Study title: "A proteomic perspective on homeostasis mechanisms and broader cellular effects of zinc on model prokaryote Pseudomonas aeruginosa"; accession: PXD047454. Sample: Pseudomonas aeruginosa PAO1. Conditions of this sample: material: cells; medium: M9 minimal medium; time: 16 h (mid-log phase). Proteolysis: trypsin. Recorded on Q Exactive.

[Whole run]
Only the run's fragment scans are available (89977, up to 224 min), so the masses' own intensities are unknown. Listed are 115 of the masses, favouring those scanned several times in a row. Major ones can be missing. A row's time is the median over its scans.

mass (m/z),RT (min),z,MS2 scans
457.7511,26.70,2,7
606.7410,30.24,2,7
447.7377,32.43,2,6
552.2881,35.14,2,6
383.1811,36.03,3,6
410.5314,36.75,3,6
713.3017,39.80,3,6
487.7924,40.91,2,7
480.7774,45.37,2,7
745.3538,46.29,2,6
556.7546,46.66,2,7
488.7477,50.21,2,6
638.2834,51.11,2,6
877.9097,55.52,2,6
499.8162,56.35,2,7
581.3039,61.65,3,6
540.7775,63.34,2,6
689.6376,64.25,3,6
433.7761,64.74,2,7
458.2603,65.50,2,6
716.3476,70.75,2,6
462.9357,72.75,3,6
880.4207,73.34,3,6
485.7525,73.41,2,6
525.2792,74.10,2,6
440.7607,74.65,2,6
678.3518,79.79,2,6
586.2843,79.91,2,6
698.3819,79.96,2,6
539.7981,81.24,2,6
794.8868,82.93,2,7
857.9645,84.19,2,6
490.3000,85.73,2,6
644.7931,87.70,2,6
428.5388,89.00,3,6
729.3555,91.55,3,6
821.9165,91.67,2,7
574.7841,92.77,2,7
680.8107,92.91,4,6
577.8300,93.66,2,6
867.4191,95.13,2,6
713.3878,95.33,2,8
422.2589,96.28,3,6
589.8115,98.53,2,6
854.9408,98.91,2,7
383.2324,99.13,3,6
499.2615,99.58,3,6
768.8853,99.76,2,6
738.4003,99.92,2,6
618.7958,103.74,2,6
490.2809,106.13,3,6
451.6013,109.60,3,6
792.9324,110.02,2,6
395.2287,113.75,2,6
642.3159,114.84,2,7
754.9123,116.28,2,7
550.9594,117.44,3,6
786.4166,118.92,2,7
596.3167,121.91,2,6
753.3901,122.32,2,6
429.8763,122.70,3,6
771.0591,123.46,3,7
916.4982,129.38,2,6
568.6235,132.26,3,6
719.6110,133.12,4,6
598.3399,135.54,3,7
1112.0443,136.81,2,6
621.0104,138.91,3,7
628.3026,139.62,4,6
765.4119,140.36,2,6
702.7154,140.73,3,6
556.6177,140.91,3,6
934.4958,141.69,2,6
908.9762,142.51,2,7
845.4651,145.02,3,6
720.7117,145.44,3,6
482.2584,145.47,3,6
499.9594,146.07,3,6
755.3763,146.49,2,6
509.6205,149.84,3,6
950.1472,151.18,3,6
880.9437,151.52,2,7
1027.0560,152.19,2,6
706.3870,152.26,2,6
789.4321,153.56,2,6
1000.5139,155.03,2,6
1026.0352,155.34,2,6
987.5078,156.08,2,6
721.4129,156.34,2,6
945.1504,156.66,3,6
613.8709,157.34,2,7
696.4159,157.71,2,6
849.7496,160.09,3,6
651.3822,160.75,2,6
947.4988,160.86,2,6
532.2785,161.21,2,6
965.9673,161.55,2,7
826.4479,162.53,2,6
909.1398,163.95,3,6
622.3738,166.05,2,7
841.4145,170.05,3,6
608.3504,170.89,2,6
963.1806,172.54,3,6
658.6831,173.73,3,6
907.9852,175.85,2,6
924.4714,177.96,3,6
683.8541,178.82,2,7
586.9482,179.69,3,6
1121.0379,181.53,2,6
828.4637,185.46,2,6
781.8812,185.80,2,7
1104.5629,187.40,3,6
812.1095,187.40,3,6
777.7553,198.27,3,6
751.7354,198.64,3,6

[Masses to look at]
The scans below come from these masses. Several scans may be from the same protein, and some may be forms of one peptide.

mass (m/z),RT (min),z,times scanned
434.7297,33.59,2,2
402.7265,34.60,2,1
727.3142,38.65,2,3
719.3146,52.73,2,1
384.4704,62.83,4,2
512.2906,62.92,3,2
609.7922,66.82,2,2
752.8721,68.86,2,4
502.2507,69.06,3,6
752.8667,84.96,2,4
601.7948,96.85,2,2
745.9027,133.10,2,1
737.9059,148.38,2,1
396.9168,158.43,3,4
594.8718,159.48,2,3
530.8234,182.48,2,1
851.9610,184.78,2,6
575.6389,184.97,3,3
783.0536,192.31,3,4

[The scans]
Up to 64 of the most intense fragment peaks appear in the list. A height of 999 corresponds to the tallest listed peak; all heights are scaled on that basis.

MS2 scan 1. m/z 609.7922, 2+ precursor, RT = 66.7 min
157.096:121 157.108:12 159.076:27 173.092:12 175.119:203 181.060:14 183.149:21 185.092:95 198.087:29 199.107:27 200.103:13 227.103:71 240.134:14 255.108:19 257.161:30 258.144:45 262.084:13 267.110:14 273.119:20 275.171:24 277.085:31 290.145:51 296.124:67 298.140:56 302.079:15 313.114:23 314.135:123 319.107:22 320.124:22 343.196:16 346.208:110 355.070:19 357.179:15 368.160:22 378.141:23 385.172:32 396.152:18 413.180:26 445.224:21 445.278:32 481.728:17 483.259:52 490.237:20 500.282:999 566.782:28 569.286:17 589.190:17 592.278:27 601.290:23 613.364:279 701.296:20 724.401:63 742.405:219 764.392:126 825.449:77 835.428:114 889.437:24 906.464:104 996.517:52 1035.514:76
Leading candidate: GTGNM(ox)ELPLDR, probability 99%
Source protein: Transcription termination factor Rho (rho, Q9HTV1)
Ions assigned:
- y4, 500.28
- y5, 613.36
- y6, 742.41
- y1, 175.12
- y7-64, 825.45
- y6-18, 724.40
- y4-17, 483.26
- y2, 290.15
- internal-M(ox)E, 277.09
- b3-18, 198.09
- b2, 159.08
- b5-64, 413.18
- y7, 889.44
- b4-17, 313.11
- internal-GNM(ox), 319.11
- y7^2, 445.22
- b7-18, 701.30
- y2-17, 273.12
- b6-17, 589.19
- internal-NM(ox), 262.08
- y1-18, 157.11
Likely co-fragmented peptide: SPEAAGFDVAQK (2+, m/z 610.30): b2 185.09, y2 275.17, b3 314.14, y3 346.21, b4 385.17, y4 445.28, y7 764.39, y8 835.43, y9 906.46, y10 1035.51

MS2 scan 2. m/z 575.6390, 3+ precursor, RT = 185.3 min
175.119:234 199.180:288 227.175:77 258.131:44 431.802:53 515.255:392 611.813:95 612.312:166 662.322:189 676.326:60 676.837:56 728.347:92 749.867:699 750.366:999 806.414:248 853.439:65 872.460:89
Leading candidate: ILFENLTPLFPNER and a sodium ion in place of a proton (+21.982 Da), position not fixed by the fragments, probability 90%
Source protein: Transcription termination factor Rho (rho, Q9HTV1)
Ions assigned:
- y12^2 iso1, 750.37
- y12^2, 749.87
- y4, 515.26
- a2, 199.18
- y13^2, 806.41
- y1, 175.12
- y5, 662.32
- y7, 872.46
- b2, 227.18
- b7, 853.44
- y11^2, 676.33
- y4^2, 258.13

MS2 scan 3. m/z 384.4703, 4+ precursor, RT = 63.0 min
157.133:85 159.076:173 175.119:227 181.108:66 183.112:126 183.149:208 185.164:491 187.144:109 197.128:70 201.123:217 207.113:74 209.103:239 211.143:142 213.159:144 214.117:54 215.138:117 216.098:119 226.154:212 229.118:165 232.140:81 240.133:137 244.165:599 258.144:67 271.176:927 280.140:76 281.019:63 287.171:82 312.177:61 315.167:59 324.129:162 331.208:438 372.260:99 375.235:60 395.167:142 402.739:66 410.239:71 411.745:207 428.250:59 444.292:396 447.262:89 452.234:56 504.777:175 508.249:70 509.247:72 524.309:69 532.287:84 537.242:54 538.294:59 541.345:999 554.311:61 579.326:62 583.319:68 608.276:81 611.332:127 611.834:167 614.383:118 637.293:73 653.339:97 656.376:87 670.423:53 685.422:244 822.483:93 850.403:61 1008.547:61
Leading candidate: VLTGGVDAHALEKPK, probability 99%
Source protein: Transcription termination factor Rho (rho, Q9HTV1)
Ions assigned:
- y2, 244.17
- a2, 185.16
- y6, 685.42
- y2-18, 226.15
- y7^2, 411.75
- y9^2, 504.78
- y12^2 iso1, 611.83
- internal-DAH, 324.13
- b2, 213.16
- internal-DAHA, 395.17
- y12^2, 611.33
- internal-TGG, 216.10
- y5, 614.38
- y3, 372.26
- y13-17^2, 653.34
- y7, 822.48
- y8^2, 447.26
- internal-AHA, 280.14
- b5-18, 410.24
- y7-18^2, 402.74
- y9, 1008.55
- y10^2, 554.31
- internal-TGGV, 315.17
- b5, 428.25
- b10-18^2, 452.23
- internal-GGV, 214.12

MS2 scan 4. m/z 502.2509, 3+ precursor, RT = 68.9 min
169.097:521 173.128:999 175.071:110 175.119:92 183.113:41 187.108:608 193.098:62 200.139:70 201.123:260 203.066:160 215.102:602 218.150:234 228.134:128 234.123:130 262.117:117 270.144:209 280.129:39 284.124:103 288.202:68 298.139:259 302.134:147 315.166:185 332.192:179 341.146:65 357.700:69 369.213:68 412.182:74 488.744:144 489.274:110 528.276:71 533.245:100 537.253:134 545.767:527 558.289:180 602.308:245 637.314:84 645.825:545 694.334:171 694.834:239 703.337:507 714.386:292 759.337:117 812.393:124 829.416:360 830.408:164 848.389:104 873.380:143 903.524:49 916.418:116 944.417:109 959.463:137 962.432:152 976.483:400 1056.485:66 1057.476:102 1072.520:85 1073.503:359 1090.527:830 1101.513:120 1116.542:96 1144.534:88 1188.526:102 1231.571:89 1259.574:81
Leading candidate: VDSINFDRPENAK, probability 99%
Source protein: Transcription termination factor Rho (rho, Q9HTV1)
Ions assigned:
- y9, 1090.53
- a2, 187.11
- b2, 215.10
- y11^2, 645.83
- y9^2, 545.77
- y12^2, 703.34
- y8, 976.48
- y7, 829.42
- y9-17, 1073.50
- y6, 714.39
- y2-17, 201.12
- y10^2, 602.31
- y12-18^2 iso1, 694.83
- y2, 218.15
- y3-17, 315.17
- y5, 558.29
- y3, 332.19
- y12-18^2, 694.33
- internal-DS, 203.07
- b3, 302.13
- y8^2, 488.74
- y8-17, 959.46
- y9-17^2, 537.25
- internal-NF-28, 234.12
- internal-IN, 228.13
- y7-17, 812.39
- internal-NF, 262.12
- internal-DS-28, 175.07
- b3-18, 284.12
- internal-NFDR, 533.25
- y9-18, 1072.52
- y11-17^2, 637.31
- internal-PENA, 412.18
- y2-18, 200.14
- y6^2, 357.70
- internal-PEN, 341.15

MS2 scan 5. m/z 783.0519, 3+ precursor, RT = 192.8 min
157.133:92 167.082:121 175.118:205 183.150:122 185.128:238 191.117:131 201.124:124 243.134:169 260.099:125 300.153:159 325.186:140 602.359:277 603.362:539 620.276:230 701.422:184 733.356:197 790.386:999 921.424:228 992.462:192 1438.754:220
Leading candidate: QKPIAELLEMSDAMGLENMAR, probability 90%
Source protein: Transcription termination factor Rho (rho, Q9HTV1)
Ions assigned:
- y7, 790.39
- internal-IA, 185.13
- y5, 620.28
- y8, 921.42
- y1, 175.12
- y6, 733.36
- y9, 992.46
- internal-EL, 243.13
- internal-GLE, 300.15
- b6-18^2, 325.19
- internal-IA-28, 157.13

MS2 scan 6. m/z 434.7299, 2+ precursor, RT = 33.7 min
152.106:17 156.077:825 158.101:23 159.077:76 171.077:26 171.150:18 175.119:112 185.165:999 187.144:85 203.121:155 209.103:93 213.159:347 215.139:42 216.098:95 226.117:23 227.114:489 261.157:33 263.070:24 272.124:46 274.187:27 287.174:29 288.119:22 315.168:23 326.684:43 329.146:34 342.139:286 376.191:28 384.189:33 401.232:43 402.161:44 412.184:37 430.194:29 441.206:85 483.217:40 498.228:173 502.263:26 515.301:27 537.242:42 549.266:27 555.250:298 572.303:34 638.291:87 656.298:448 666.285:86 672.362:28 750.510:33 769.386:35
Relative to scan 3, this peptide measures about 666.41 Da lighter. The peaks in common include scan 3's b2. Shifted by that mass: that scan's y7 to 156.08 (y1 here), y9 to 342.14 (y3 here).
Leading candidate: VLTGGVDAH, probability 99%
Source protein: Transcription termination factor Rho (rho, Q9HTV1)
Ions assigned:
- a2, 185.17
- y1, 156.08
- y2, 227.11
- y7, 656.30
- b2, 213.16
- y6, 555.25
- y3, 342.14
- y5, 498.23
- internal-TGG, 216.10
- y2-18, 209.10
- y7-18, 638.29
- internal-LT-28, 187.14
- y4, 441.21
- internal-TG, 159.08
- internal-GVD, 272.12
- y6-18, 537.24
- internal-LT, 215.14
- y8, 769.39
- internal-GGVD, 329.15
- y8-18^2, 376.19
- internal-TGGV, 315.17

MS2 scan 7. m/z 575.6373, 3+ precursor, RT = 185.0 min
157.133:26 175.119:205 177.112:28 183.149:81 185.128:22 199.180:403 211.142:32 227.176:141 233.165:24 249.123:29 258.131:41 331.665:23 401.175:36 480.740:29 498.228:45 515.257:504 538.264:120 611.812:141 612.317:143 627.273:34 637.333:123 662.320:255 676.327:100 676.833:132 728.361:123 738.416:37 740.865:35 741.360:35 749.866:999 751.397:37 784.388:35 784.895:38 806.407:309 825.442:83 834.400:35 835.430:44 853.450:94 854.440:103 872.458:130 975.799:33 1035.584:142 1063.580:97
Same precursor as scan 2 and at about the same time. Shared peaks include scan 2's y1, y4, y4^2, y5, y7, y11^2, y12^2 and y13^2.
Leading candidate: ILFENLTPLFPNER and a sodium ion in place of a proton (+21.982 Da), position not fixed by the fragments, probability 90%
Source protein: Transcription termination factor Rho (rho, Q9HTV1)
Ions assigned:
- y12^2, 749.87
- y4, 515.26
- a2, 199.18
- y13^2, 806.41
- y5, 662.32
- y1, 175.12
- a9, 1035.58
- b2, 227.18
- y11^2 iso1, 676.83
- y7, 872.46
- y7-18, 854.44
- y11^2, 676.33
- b9, 1063.58
- b7, 853.45
- a7, 825.44
- internal-PL-28, 183.15
- y4-17, 498.23
- b7-18, 835.43
- y4^2, 258.13
- y3-17, 401.18
- y12-17^2, 741.36
- y12-18^2, 740.87
- internal-PL, 211.14
- y4-18^2, 249.12
- y5^2, 331.67

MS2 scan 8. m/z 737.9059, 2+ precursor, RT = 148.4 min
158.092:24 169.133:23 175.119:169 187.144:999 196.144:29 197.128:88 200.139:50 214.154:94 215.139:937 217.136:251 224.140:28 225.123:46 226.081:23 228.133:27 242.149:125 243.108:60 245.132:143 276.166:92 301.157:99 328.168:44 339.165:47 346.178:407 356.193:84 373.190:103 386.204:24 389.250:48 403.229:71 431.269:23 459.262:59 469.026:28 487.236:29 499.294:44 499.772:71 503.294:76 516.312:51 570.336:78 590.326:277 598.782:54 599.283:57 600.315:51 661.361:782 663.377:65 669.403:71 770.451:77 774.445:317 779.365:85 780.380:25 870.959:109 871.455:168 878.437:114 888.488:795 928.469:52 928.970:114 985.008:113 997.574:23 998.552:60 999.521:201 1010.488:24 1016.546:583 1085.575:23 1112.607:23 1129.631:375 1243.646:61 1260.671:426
Leading candidate: TIMLQNIASNITR, probability 99%
Source protein: Transcription termination factor Rho (rho, Q9HTV1)
Ions assigned:
- a2, 187.14
- b2, 215.14
- y8, 888.49
- y6, 661.36
- y9, 1016.55
- y11, 1260.67
- b3, 346.18
- y10, 1129.63
- y7, 774.45
- y5, 590.33
- internal-IM-28, 217.14
- y9-17, 999.52
- y1, 175.12
- y8-17, 871.46
- internal-IM, 245.13
- internal-LQ, 242.15
- internal-MLQ, 373.19
- internal-LQ-28, 214.15
- y2, 276.17
- b2-18, 197.13
- internal-LQN, 356.19
- y4, 503.29
- y9-18^2, 499.77
- y11-17, 1243.65
- internal-QN, 243.11
- b4, 459.26
- internal-NI-28, 200.14
- y3, 389.25
- b3-18, 328.17
- internal-MLQN, 487.24
- internal-NI, 228.13
- y1-17, 158.09
- internal-NIAS, 386.20
- a4, 431.27
- y10-17, 1112.61
Likely co-fragmented peptide: LGEHNIDVLEGNEQFINAAK (3+, m/z 737.71): y4 403.23, y5 516.31, y6 663.38, b7 779.37, b8 878.44

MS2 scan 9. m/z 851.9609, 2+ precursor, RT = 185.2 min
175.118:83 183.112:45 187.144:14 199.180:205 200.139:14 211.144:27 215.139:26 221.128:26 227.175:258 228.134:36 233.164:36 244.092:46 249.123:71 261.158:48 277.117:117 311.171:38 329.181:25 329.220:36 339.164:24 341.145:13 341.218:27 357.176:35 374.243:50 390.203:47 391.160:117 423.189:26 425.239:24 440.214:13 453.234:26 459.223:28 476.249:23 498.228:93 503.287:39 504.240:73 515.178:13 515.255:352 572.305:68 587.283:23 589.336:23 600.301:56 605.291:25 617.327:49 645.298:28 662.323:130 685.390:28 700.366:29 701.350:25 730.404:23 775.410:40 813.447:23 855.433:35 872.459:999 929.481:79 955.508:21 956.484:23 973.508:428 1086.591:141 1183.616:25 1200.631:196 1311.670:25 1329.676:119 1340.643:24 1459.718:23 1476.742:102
Compared with scan 7, the neutral mass is about 21.98 Da lighter. Recurring here: scan 7's b2, y1, y4, y5 and y7.
Leading candidate: ILFENLTPLFPNER, probability 99%
Source protein: Transcription termination factor Rho (rho, Q9HTV1)
Ions assigned:
- y7, 872.46
- y8, 973.51
- y4, 515.26
- b2, 227.18
- a2, 199.18
- y10, 1200.63
- y9, 1086.59
- y5, 662.32
- y11, 1329.68
- internal-FE, 277.12
- internal-FEN, 391.16
- y12, 1476.74
- y4-17, 498.23
- y1, 175.12
- internal-FE-28, 249.12
- b5-17, 600.30
- b3, 374.24
- b5, 617.33
- internal-LF, 261.16
- internal-LFE, 390.20
- internal-EN, 244.09
- y6, 775.41
- b4, 503.29
- internal-NLT-18, 311.17
- internal-LF-28, 233.16
- internal-NL, 228.13
- y7-17, 855.43
- internal-ENL, 357.18
- y5-17, 645.30
- internal-PL, 211.14
- internal-LT, 215.14
- y11-18, 1311.67
- internal-NLT, 329.18
- y10-17, 1183.62
- internal-ENL-18, 339.16
- y12-17, 1459.72
- y8-17, 956.48
- b7-18, 813.45
- a5, 589.34
- internal-NL-28, 200.14
- internal-LT-28, 187.14
- internal-PNE, 341.15

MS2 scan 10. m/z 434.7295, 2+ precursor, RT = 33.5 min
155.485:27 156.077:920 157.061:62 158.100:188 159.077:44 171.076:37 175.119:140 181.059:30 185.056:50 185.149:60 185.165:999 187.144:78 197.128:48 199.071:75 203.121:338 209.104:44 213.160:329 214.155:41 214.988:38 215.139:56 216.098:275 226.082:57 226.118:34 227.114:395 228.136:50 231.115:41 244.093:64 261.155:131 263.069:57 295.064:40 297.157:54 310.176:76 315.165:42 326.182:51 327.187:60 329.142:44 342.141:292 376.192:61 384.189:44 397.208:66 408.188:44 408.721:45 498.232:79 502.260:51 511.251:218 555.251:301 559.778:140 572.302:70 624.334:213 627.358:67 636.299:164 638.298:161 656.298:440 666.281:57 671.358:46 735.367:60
Same precursor as scan 6 and at about the same time. The peaks in common include that scan's b2, y1, y2, y3, y5, y6 and y7.
Leading candidate: VLTGGVDAH, probability 99%
Source protein: Transcription termination factor Rho (rho, Q9HTV1)
Ions assigned:
- a2, 185.17
- y1, 156.08
- y7, 656.30
- y2, 227.11
- b2, 213.16
- y6, 555.25
- y3, 342.14
- internal-TGG, 216.10
- b7-18, 624.33
- y7-18, 638.30
- y5, 498.23
- internal-LT-28, 187.14
- y8-18^2, 376.19
- internal-LT, 215.14
- internal-LT-18, 197.13
- internal-GGVD, 329.14
- internal-TG, 159.08
- y2-18, 209.10
- internal-TGGV, 315.17

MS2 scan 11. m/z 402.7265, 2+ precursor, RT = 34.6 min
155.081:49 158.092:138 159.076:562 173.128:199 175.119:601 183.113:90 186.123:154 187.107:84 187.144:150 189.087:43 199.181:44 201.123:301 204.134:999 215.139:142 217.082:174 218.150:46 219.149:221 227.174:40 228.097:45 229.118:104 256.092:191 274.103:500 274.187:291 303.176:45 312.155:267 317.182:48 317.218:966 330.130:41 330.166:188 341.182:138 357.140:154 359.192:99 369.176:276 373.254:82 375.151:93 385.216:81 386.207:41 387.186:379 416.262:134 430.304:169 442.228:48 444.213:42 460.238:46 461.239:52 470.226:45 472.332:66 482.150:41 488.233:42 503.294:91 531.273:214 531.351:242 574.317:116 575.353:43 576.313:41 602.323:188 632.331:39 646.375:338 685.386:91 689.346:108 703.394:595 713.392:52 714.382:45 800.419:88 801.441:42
Leading candidate: TGDTIIGK, probability 99%
Source protein: Transcription termination factor Rho (rho, Q9HTV1)
Ions assigned:
- y2, 204.13
- y3, 317.22
- y7, 703.39
- b2, 159.08
- b3, 274.10
- internal-GDTI, 387.19
- y6, 646.38
- internal-DTI-18, 312.16
- y5, 531.35
- b3-18, 256.09
- internal-DTI, 330.17
- internal-DT, 217.08
- y4, 430.30
- b4-18, 357.14
- y2-18, 186.12
- internal-TI-28, 187.14
- internal-TI, 215.14
- b4, 375.15
- y7-18, 685.39
- y2-17, 187.11
- a5, 460.24
- b5-18, 470.23
- internal-II-28, 199.18
- internal-DT-28, 189.09
- b5, 488.23
- internal-II, 227.17

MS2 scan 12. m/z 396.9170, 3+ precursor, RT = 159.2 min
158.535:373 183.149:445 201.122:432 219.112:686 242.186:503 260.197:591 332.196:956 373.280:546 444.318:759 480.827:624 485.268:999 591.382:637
Leading candidate: KQDIIFALLK, probability 99%
Source protein: Transcription termination factor Rho (rho, Q9HTV1)
Ions assigned:
- b4, 485.27
- internal-IFA, 332.20
- y4, 444.32
- internal-FA, 219.11
- y5, 591.38
- y2, 260.20
- y3, 373.28
- y2-18, 242.19

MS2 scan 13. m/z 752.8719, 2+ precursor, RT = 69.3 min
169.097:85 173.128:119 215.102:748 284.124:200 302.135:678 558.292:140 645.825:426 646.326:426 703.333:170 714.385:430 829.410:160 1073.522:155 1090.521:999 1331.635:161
Same neutral mass as scan 4, in a different charge state and at about the same time. Recurring here: scan 4's b2, b3, y5, y6, y7, y9, y11^2 and y12^2.
Leading candidate: VDSINFDRPENAK, probability 99%
Source protein: Transcription termination factor Rho (rho, Q9HTV1)
Ions assigned:
- y9, 1090.52
- b2, 215.10
- b3, 302.14
- y6, 714.39
- y11^2 iso1, 646.33
- y11^2, 645.83
- b3-18, 284.12
- y12^2, 703.33
- y7, 829.41
- y9-17, 1073.52
- y5, 558.29

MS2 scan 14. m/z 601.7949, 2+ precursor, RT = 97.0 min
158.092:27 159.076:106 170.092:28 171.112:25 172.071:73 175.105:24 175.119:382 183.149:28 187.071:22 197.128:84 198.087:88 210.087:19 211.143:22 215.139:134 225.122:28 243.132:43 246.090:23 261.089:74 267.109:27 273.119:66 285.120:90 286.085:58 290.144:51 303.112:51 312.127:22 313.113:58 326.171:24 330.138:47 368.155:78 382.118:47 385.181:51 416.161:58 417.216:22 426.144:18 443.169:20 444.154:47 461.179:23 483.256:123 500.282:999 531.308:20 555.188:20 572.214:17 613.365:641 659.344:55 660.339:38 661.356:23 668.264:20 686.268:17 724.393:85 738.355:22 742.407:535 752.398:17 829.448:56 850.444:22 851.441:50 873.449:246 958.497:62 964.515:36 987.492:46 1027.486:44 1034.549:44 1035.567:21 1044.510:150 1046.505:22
Relative to scan 1, this peptide measures about 15.99 Da lighter. Recurring here: scan 1's b2, y1, y2, y4, y5 and y6. Shifted by that mass: scan 1's y7 to 873.45.
Leading candidate: GTGNMELPLDR, probability 99%
Source protein: Transcription termination factor Rho (rho, Q9HTV1)
Ions assigned:
- y4, 500.28
- y5, 613.37
- y6, 742.41
- y1, 175.12
- y7, 873.45
- y9, 1044.51
- y4-17, 483.26
- b2, 159.08
- b3-18, 198.09
- y6-18, 724.39
- internal-ME, 261.09
- internal-GN, 172.07
- y2-17, 273.12
- b4-17, 313.11
- y2, 290.14
- internal-GNM, 303.11
- b4, 330.14
- b5-17, 444.15
- y8, 987.49
- y9-17, 1027.49
- internal-LP-28, 183.15
- y1-17, 158.09
- internal-PLD, 326.17
- internal-NM, 246.09
- b5, 461.18
- internal-LP, 211.14
- b4-18, 312.13
- b5-18, 443.17
- b6-18, 572.21
Likely co-fragmented peptide: EIEGLELNAGR (2+, m/z 600.81): b2 243.13, y4 417.22, y6 659.34, y8 829.45, y9 958.50

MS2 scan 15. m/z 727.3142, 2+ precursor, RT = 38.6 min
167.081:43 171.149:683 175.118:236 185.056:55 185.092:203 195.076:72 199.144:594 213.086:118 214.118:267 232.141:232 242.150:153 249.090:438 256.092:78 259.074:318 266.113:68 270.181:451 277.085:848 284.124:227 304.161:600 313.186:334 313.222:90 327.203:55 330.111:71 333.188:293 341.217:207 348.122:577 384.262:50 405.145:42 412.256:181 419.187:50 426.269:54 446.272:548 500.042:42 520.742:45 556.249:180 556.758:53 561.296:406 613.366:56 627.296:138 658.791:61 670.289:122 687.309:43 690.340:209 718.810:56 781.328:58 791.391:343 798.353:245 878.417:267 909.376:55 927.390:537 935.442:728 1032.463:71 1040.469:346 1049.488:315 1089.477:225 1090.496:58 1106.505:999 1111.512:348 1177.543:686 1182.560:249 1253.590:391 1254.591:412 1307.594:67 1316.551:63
Leading candidate: M(ox)EAGNGSTEDLTGR, probability 99%
Source protein: Transcription termination factor Rho (rho, Q9HTV1)
Ions assigned:
- y11, 1106.51
- b2, 277.09
- y9, 935.44
- y12, 1177.54
- b3, 348.12
- y4, 446.27
- a2, 249.09
- y5, 561.30
- y7, 791.39
- b2-18, 259.07
- y10, 1049.49
- y3, 333.19
- y8, 878.42
- y1, 175.12
- y2, 232.14
- b3-64, 284.12
- y11-17, 1089.48
- y6, 690.34
- b2-64, 213.09
- y10-17, 1032.46
- b3-18, 330.11
- b4, 405.15
Likely co-fragmented peptide: VVAAAIEQNHDER (2+, m/z 726.36): b2 199.14, b3 270.18, y2 304.16, b4 341.22, b5 412.26, y3 419.19, y4 556.25, y5 670.29, y6 798.35, y7 927.39, y8 1040.47, y9 1111.51, y11 1253.59

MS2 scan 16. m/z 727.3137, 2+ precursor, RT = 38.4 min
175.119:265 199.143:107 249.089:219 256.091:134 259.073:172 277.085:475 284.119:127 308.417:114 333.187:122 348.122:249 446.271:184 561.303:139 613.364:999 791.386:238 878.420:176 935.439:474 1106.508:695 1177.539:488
The same precursor as scan 15 and at about the same time. The peaks in common include that scan's y3, y4, y5, y7, y8, y9, y11 and y12.
Leading candidate: M(ox)EAGNGSTEDLTGR, probability 99%
Source protein: Transcription termination factor Rho (rho, Q9HTV1)
Ions assigned:
- y11, 1106.51
- y12, 1177.54
- b2, 277.09
- y9, 935.44
- y1, 175.12
- b3, 348.12
- y7, 791.39
- a2, 249.09
- y4, 446.27
- y8, 878.42
- b2-18, 259.07
- y5, 561.30
- y3, 333.19

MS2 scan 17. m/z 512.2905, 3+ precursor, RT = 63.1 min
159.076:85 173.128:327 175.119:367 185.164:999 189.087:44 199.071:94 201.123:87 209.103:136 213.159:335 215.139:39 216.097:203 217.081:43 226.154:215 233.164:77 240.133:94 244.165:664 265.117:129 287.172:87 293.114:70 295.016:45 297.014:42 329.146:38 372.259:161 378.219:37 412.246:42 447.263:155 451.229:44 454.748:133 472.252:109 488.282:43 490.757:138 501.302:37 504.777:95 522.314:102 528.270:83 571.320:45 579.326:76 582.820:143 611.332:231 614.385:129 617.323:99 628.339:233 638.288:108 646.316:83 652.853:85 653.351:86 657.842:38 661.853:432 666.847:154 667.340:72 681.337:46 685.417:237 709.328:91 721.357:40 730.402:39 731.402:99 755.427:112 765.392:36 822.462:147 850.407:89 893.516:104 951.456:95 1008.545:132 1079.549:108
The same neutral mass as scan 3, at another charge and at about the same time. Shared peaks include scan 3's y2, y3, y5, y6, y8^2, y9, y9^2 and y12^2.
Leading candidate: VLTGGVDAHALEKPK, probability 99%
Source protein: Transcription termination factor Rho (rho, Q9HTV1)
Ions assigned:
- a2, 185.16
- y2, 244.17
- y13^2, 661.85
- b2, 213.16
- y6, 685.42
- y12^2, 611.33
- y2-18, 226.15
- internal-TGG, 216.10
- y3, 372.26
- y8^2, 447.26
- y11^2, 582.82
- internal-AH, 209.10
- y9, 1008.55
- y5, 614.39
- y8, 893.52
- y9^2, 504.78
- y13-18^2 iso1, 653.35
- internal-TG, 159.08
- y13-18^2, 652.85
- internal-HALE, 451.23
- internal-LT, 215.14
- internal-GGVD, 329.15
- y4, 501.30

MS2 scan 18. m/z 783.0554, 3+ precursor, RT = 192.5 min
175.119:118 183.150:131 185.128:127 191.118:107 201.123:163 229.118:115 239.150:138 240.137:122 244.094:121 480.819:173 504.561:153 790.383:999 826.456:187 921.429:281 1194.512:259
The same precursor as scan 5 and at about the same time. The peaks in common include that scan's y1, y7 and y8.
Leading candidate: QKPIAELLEMSDAMGLENMAR, probability 60% or something else, probability 40%
Source protein: Transcription termination factor Rho (rho, Q9HTV1), if the peptide is right
Ions assigned:
- y7, 790.38
- y8, 921.43
- y11, 1194.51
- b2-18, 239.15
- internal-IA, 185.13
- b2-17, 240.14
- internal-EN, 244.09
- y1, 175.12

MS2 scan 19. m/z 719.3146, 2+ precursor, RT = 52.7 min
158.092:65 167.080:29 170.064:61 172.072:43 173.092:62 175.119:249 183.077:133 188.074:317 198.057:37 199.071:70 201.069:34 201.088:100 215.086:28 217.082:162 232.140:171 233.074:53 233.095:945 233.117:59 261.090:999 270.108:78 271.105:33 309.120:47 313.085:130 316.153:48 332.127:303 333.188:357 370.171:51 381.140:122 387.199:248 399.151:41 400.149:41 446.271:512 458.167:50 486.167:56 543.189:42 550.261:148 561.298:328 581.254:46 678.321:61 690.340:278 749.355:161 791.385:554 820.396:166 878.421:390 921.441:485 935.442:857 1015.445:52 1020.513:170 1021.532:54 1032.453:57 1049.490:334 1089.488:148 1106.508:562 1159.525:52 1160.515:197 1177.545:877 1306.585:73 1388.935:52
Against scan 16, this peptide measures about 16.00 Da lighter. Shared peaks include that scan's y3, y4, y5, y7, y8, y9, y11 and y12. Moved by the same mass: that scan's b2 to 261.09, b3 to 332.13.
Leading candidate: MEAGNGSTEDLTGR, probability 99%
Source protein: Transcription termination factor Rho (rho, Q9HTV1)
Ions assigned:
- b2, 261.09
- a2, 233.10
- y12, 1177.55
- y9, 935.44
- y11, 1106.51
- y7, 791.39
- y4, 446.27
- y8, 878.42
- y3, 333.19
- y10, 1049.49
- y5, 561.30
- b3, 332.13
- y6, 690.34
- y1, 175.12
- y12-17, 1160.52
- y2, 232.14
- y11-17, 1089.49
- internal-EA-18, 183.08
- internal-EA, 201.09
- y13, 1306.59
- y1-17, 158.09
- internal-EA-28, 173.09
- y10-17, 1032.45
- b5-17, 486.17
- y12-18, 1159.53
- internal-GN, 172.07
- b6-17, 543.19

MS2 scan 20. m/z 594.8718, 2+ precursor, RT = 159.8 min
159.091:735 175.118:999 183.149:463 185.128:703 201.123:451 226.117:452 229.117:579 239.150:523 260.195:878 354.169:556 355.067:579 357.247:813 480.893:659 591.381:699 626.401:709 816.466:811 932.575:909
Leading candidate: KQDIIFALLK, probability 90%
Source protein: Transcription termination factor Rho (rho, Q9HTV1)
Ions assigned:
- y8, 932.58
- y2, 260.20
- b7, 816.47
- y5, 591.38
- b2-18, 239.15

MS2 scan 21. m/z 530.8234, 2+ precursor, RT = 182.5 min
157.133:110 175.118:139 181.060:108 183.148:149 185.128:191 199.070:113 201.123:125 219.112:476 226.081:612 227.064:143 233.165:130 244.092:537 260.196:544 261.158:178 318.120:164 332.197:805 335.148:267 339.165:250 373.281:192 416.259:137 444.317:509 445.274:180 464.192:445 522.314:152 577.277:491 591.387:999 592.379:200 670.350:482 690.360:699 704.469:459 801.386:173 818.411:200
Relative to scan 12, this peptide measures about 128.10 Da lighter. The peaks in common include scan 12's y2, y3, y4 and y5.
Leading candidate: QDIIFALLK, probability 99%
Source protein: Transcription termination factor Rho (rho, Q9HTV1)
Ions assigned:
- y5, 591.39
- internal-IFA, 332.20
- b2-18, 226.08
- y2, 260.20
- b2, 244.09
- y4, 444.32
- b6-18, 670.35
- internal-FA, 219.11
- y6, 704.47
- b3-18, 339.17
- y3, 373.28
- internal-AL, 185.13
- internal-IF, 261.16
- parent-17^2, 522.31
- b2-17, 227.06
- internal-IF-28, 233.17
- internal-AL-28, 157.13
Likely co-fragmented peptide: GSTGENLLQLLEC(cam)R (3+, m/z 530.60): y1 175.12, y2 335.15, y3 464.19, y4 577.28, y5 690.36, y6 818.41

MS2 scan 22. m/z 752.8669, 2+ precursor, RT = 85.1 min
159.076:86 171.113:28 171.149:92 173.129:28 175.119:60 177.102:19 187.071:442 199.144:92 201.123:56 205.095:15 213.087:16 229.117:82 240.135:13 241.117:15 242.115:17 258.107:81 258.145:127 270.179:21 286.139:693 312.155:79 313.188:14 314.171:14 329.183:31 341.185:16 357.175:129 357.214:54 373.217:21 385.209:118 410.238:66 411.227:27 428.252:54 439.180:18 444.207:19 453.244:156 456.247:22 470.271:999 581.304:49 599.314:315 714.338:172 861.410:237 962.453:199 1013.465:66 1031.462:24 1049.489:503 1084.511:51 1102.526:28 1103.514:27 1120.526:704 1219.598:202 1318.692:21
Leading candidate: GEVVASTFDEPPTR, probability 99%
Source protein: Transcription termination factor Rho (rho, Q9HTV1)
Ions assigned:
- y4, 470.27
- y10, 1120.53
- b3, 286.14
- y9, 1049.49
- b2, 187.07
- y5, 599.31
- y7, 861.41
- y11, 1219.60
- y8, 962.45
- y6, 714.34
- y4-17, 453.24
- a3, 258.15
- b4, 385.21
- internal-VV-28, 171.15
- internal-VV, 199.14
- a2, 159.08
- internal-EV, 229.12
- y1, 175.12
- internal-EV-28, 201.12
- a5, 428.25
- a4, 357.21
- y5-18, 581.30
- internal-VA, 171.11
- b5, 456.25
- y3, 373.22
- internal-VVA, 270.18
- internal-DEPP, 439.18

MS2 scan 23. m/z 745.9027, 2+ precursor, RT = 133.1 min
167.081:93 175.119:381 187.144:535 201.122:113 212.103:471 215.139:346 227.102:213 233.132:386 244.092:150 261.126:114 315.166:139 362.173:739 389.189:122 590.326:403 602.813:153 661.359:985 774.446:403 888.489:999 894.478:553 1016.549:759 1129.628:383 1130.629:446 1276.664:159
Relative to scan 8, this peptide measures about 15.99 Da heavier. Shared peaks include that scan's b2, y1, y5, y6, y7, y8, y9 and y10. Moved by the same mass: scan 8's b3 to 362.17, y11 to 1276.66.
Leading candidate: TIM(ox)LQNIASNITR, probability 99%
Source protein: Transcription termination factor Rho (rho, Q9HTV1)
Ions assigned:
- y8, 888.49
- y6, 661.36
- y9, 1016.55
- b3, 362.17
- a2, 187.14
- y10 iso1, 1130.63
- y5, 590.33
- y7, 774.45
- internal-IM(ox)-28, 233.13
- y10, 1129.63
- y1, 175.12
- b2, 215.14
- y11, 1276.66
- internal-SNI, 315.17
- internal-IM(ox), 261.13

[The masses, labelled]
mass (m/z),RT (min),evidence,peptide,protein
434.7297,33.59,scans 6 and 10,VLTGGVDAH,rho
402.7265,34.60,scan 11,TGDTIIGK,rho
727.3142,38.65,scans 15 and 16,M(ox)EAGNGSTEDLTGR,rho
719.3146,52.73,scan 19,MEAGNGSTEDLTGR,rho
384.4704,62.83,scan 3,VLTGGVDAHALEKPK,rho
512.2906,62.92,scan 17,VLTGGVDAHALEKPK,rho
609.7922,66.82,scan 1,GTGNM(ox)ELPLDR,rho
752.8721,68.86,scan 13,VDSINFDRPENAK,rho
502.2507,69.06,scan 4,VDSINFDRPENAK,rho
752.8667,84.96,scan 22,GEVVASTFDEPPTR,rho
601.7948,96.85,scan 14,GTGNMELPLDR,rho
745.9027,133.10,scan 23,TIM(ox)LQNIASNITR,rho
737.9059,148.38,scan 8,TIMLQNIASNITR,rho
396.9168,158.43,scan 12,KQDIIFALLK,rho
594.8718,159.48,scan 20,KQDIIFALLK,rho
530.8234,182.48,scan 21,QDIIFALLK,rho
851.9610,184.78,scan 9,ILFENLTPLFPNER,rho
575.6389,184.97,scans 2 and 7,ILFENLTPLFPNER + a sodium ion in place of a proton (+21.982 Da) (site open),rho
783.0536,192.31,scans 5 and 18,QKPIAELLEMSDAMGLENMAR,rho

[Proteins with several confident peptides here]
- Scans 1, 2, 3, 4, 5, 6, 7, 8, 9, 10, 11, 12, 13, 14, 15, 16, 17, 19, 20, 21, 22 and 23: 12 peptides of Transcription termination factor Rho (rho, Q9HTV1). These scans cover residues 8-28, 31-40, 93-100, 116-128, 131-144, 147-160, 185-197, 225-238, 284-298 and 337-347 of its 419 residues. Scan 18 may belong here too.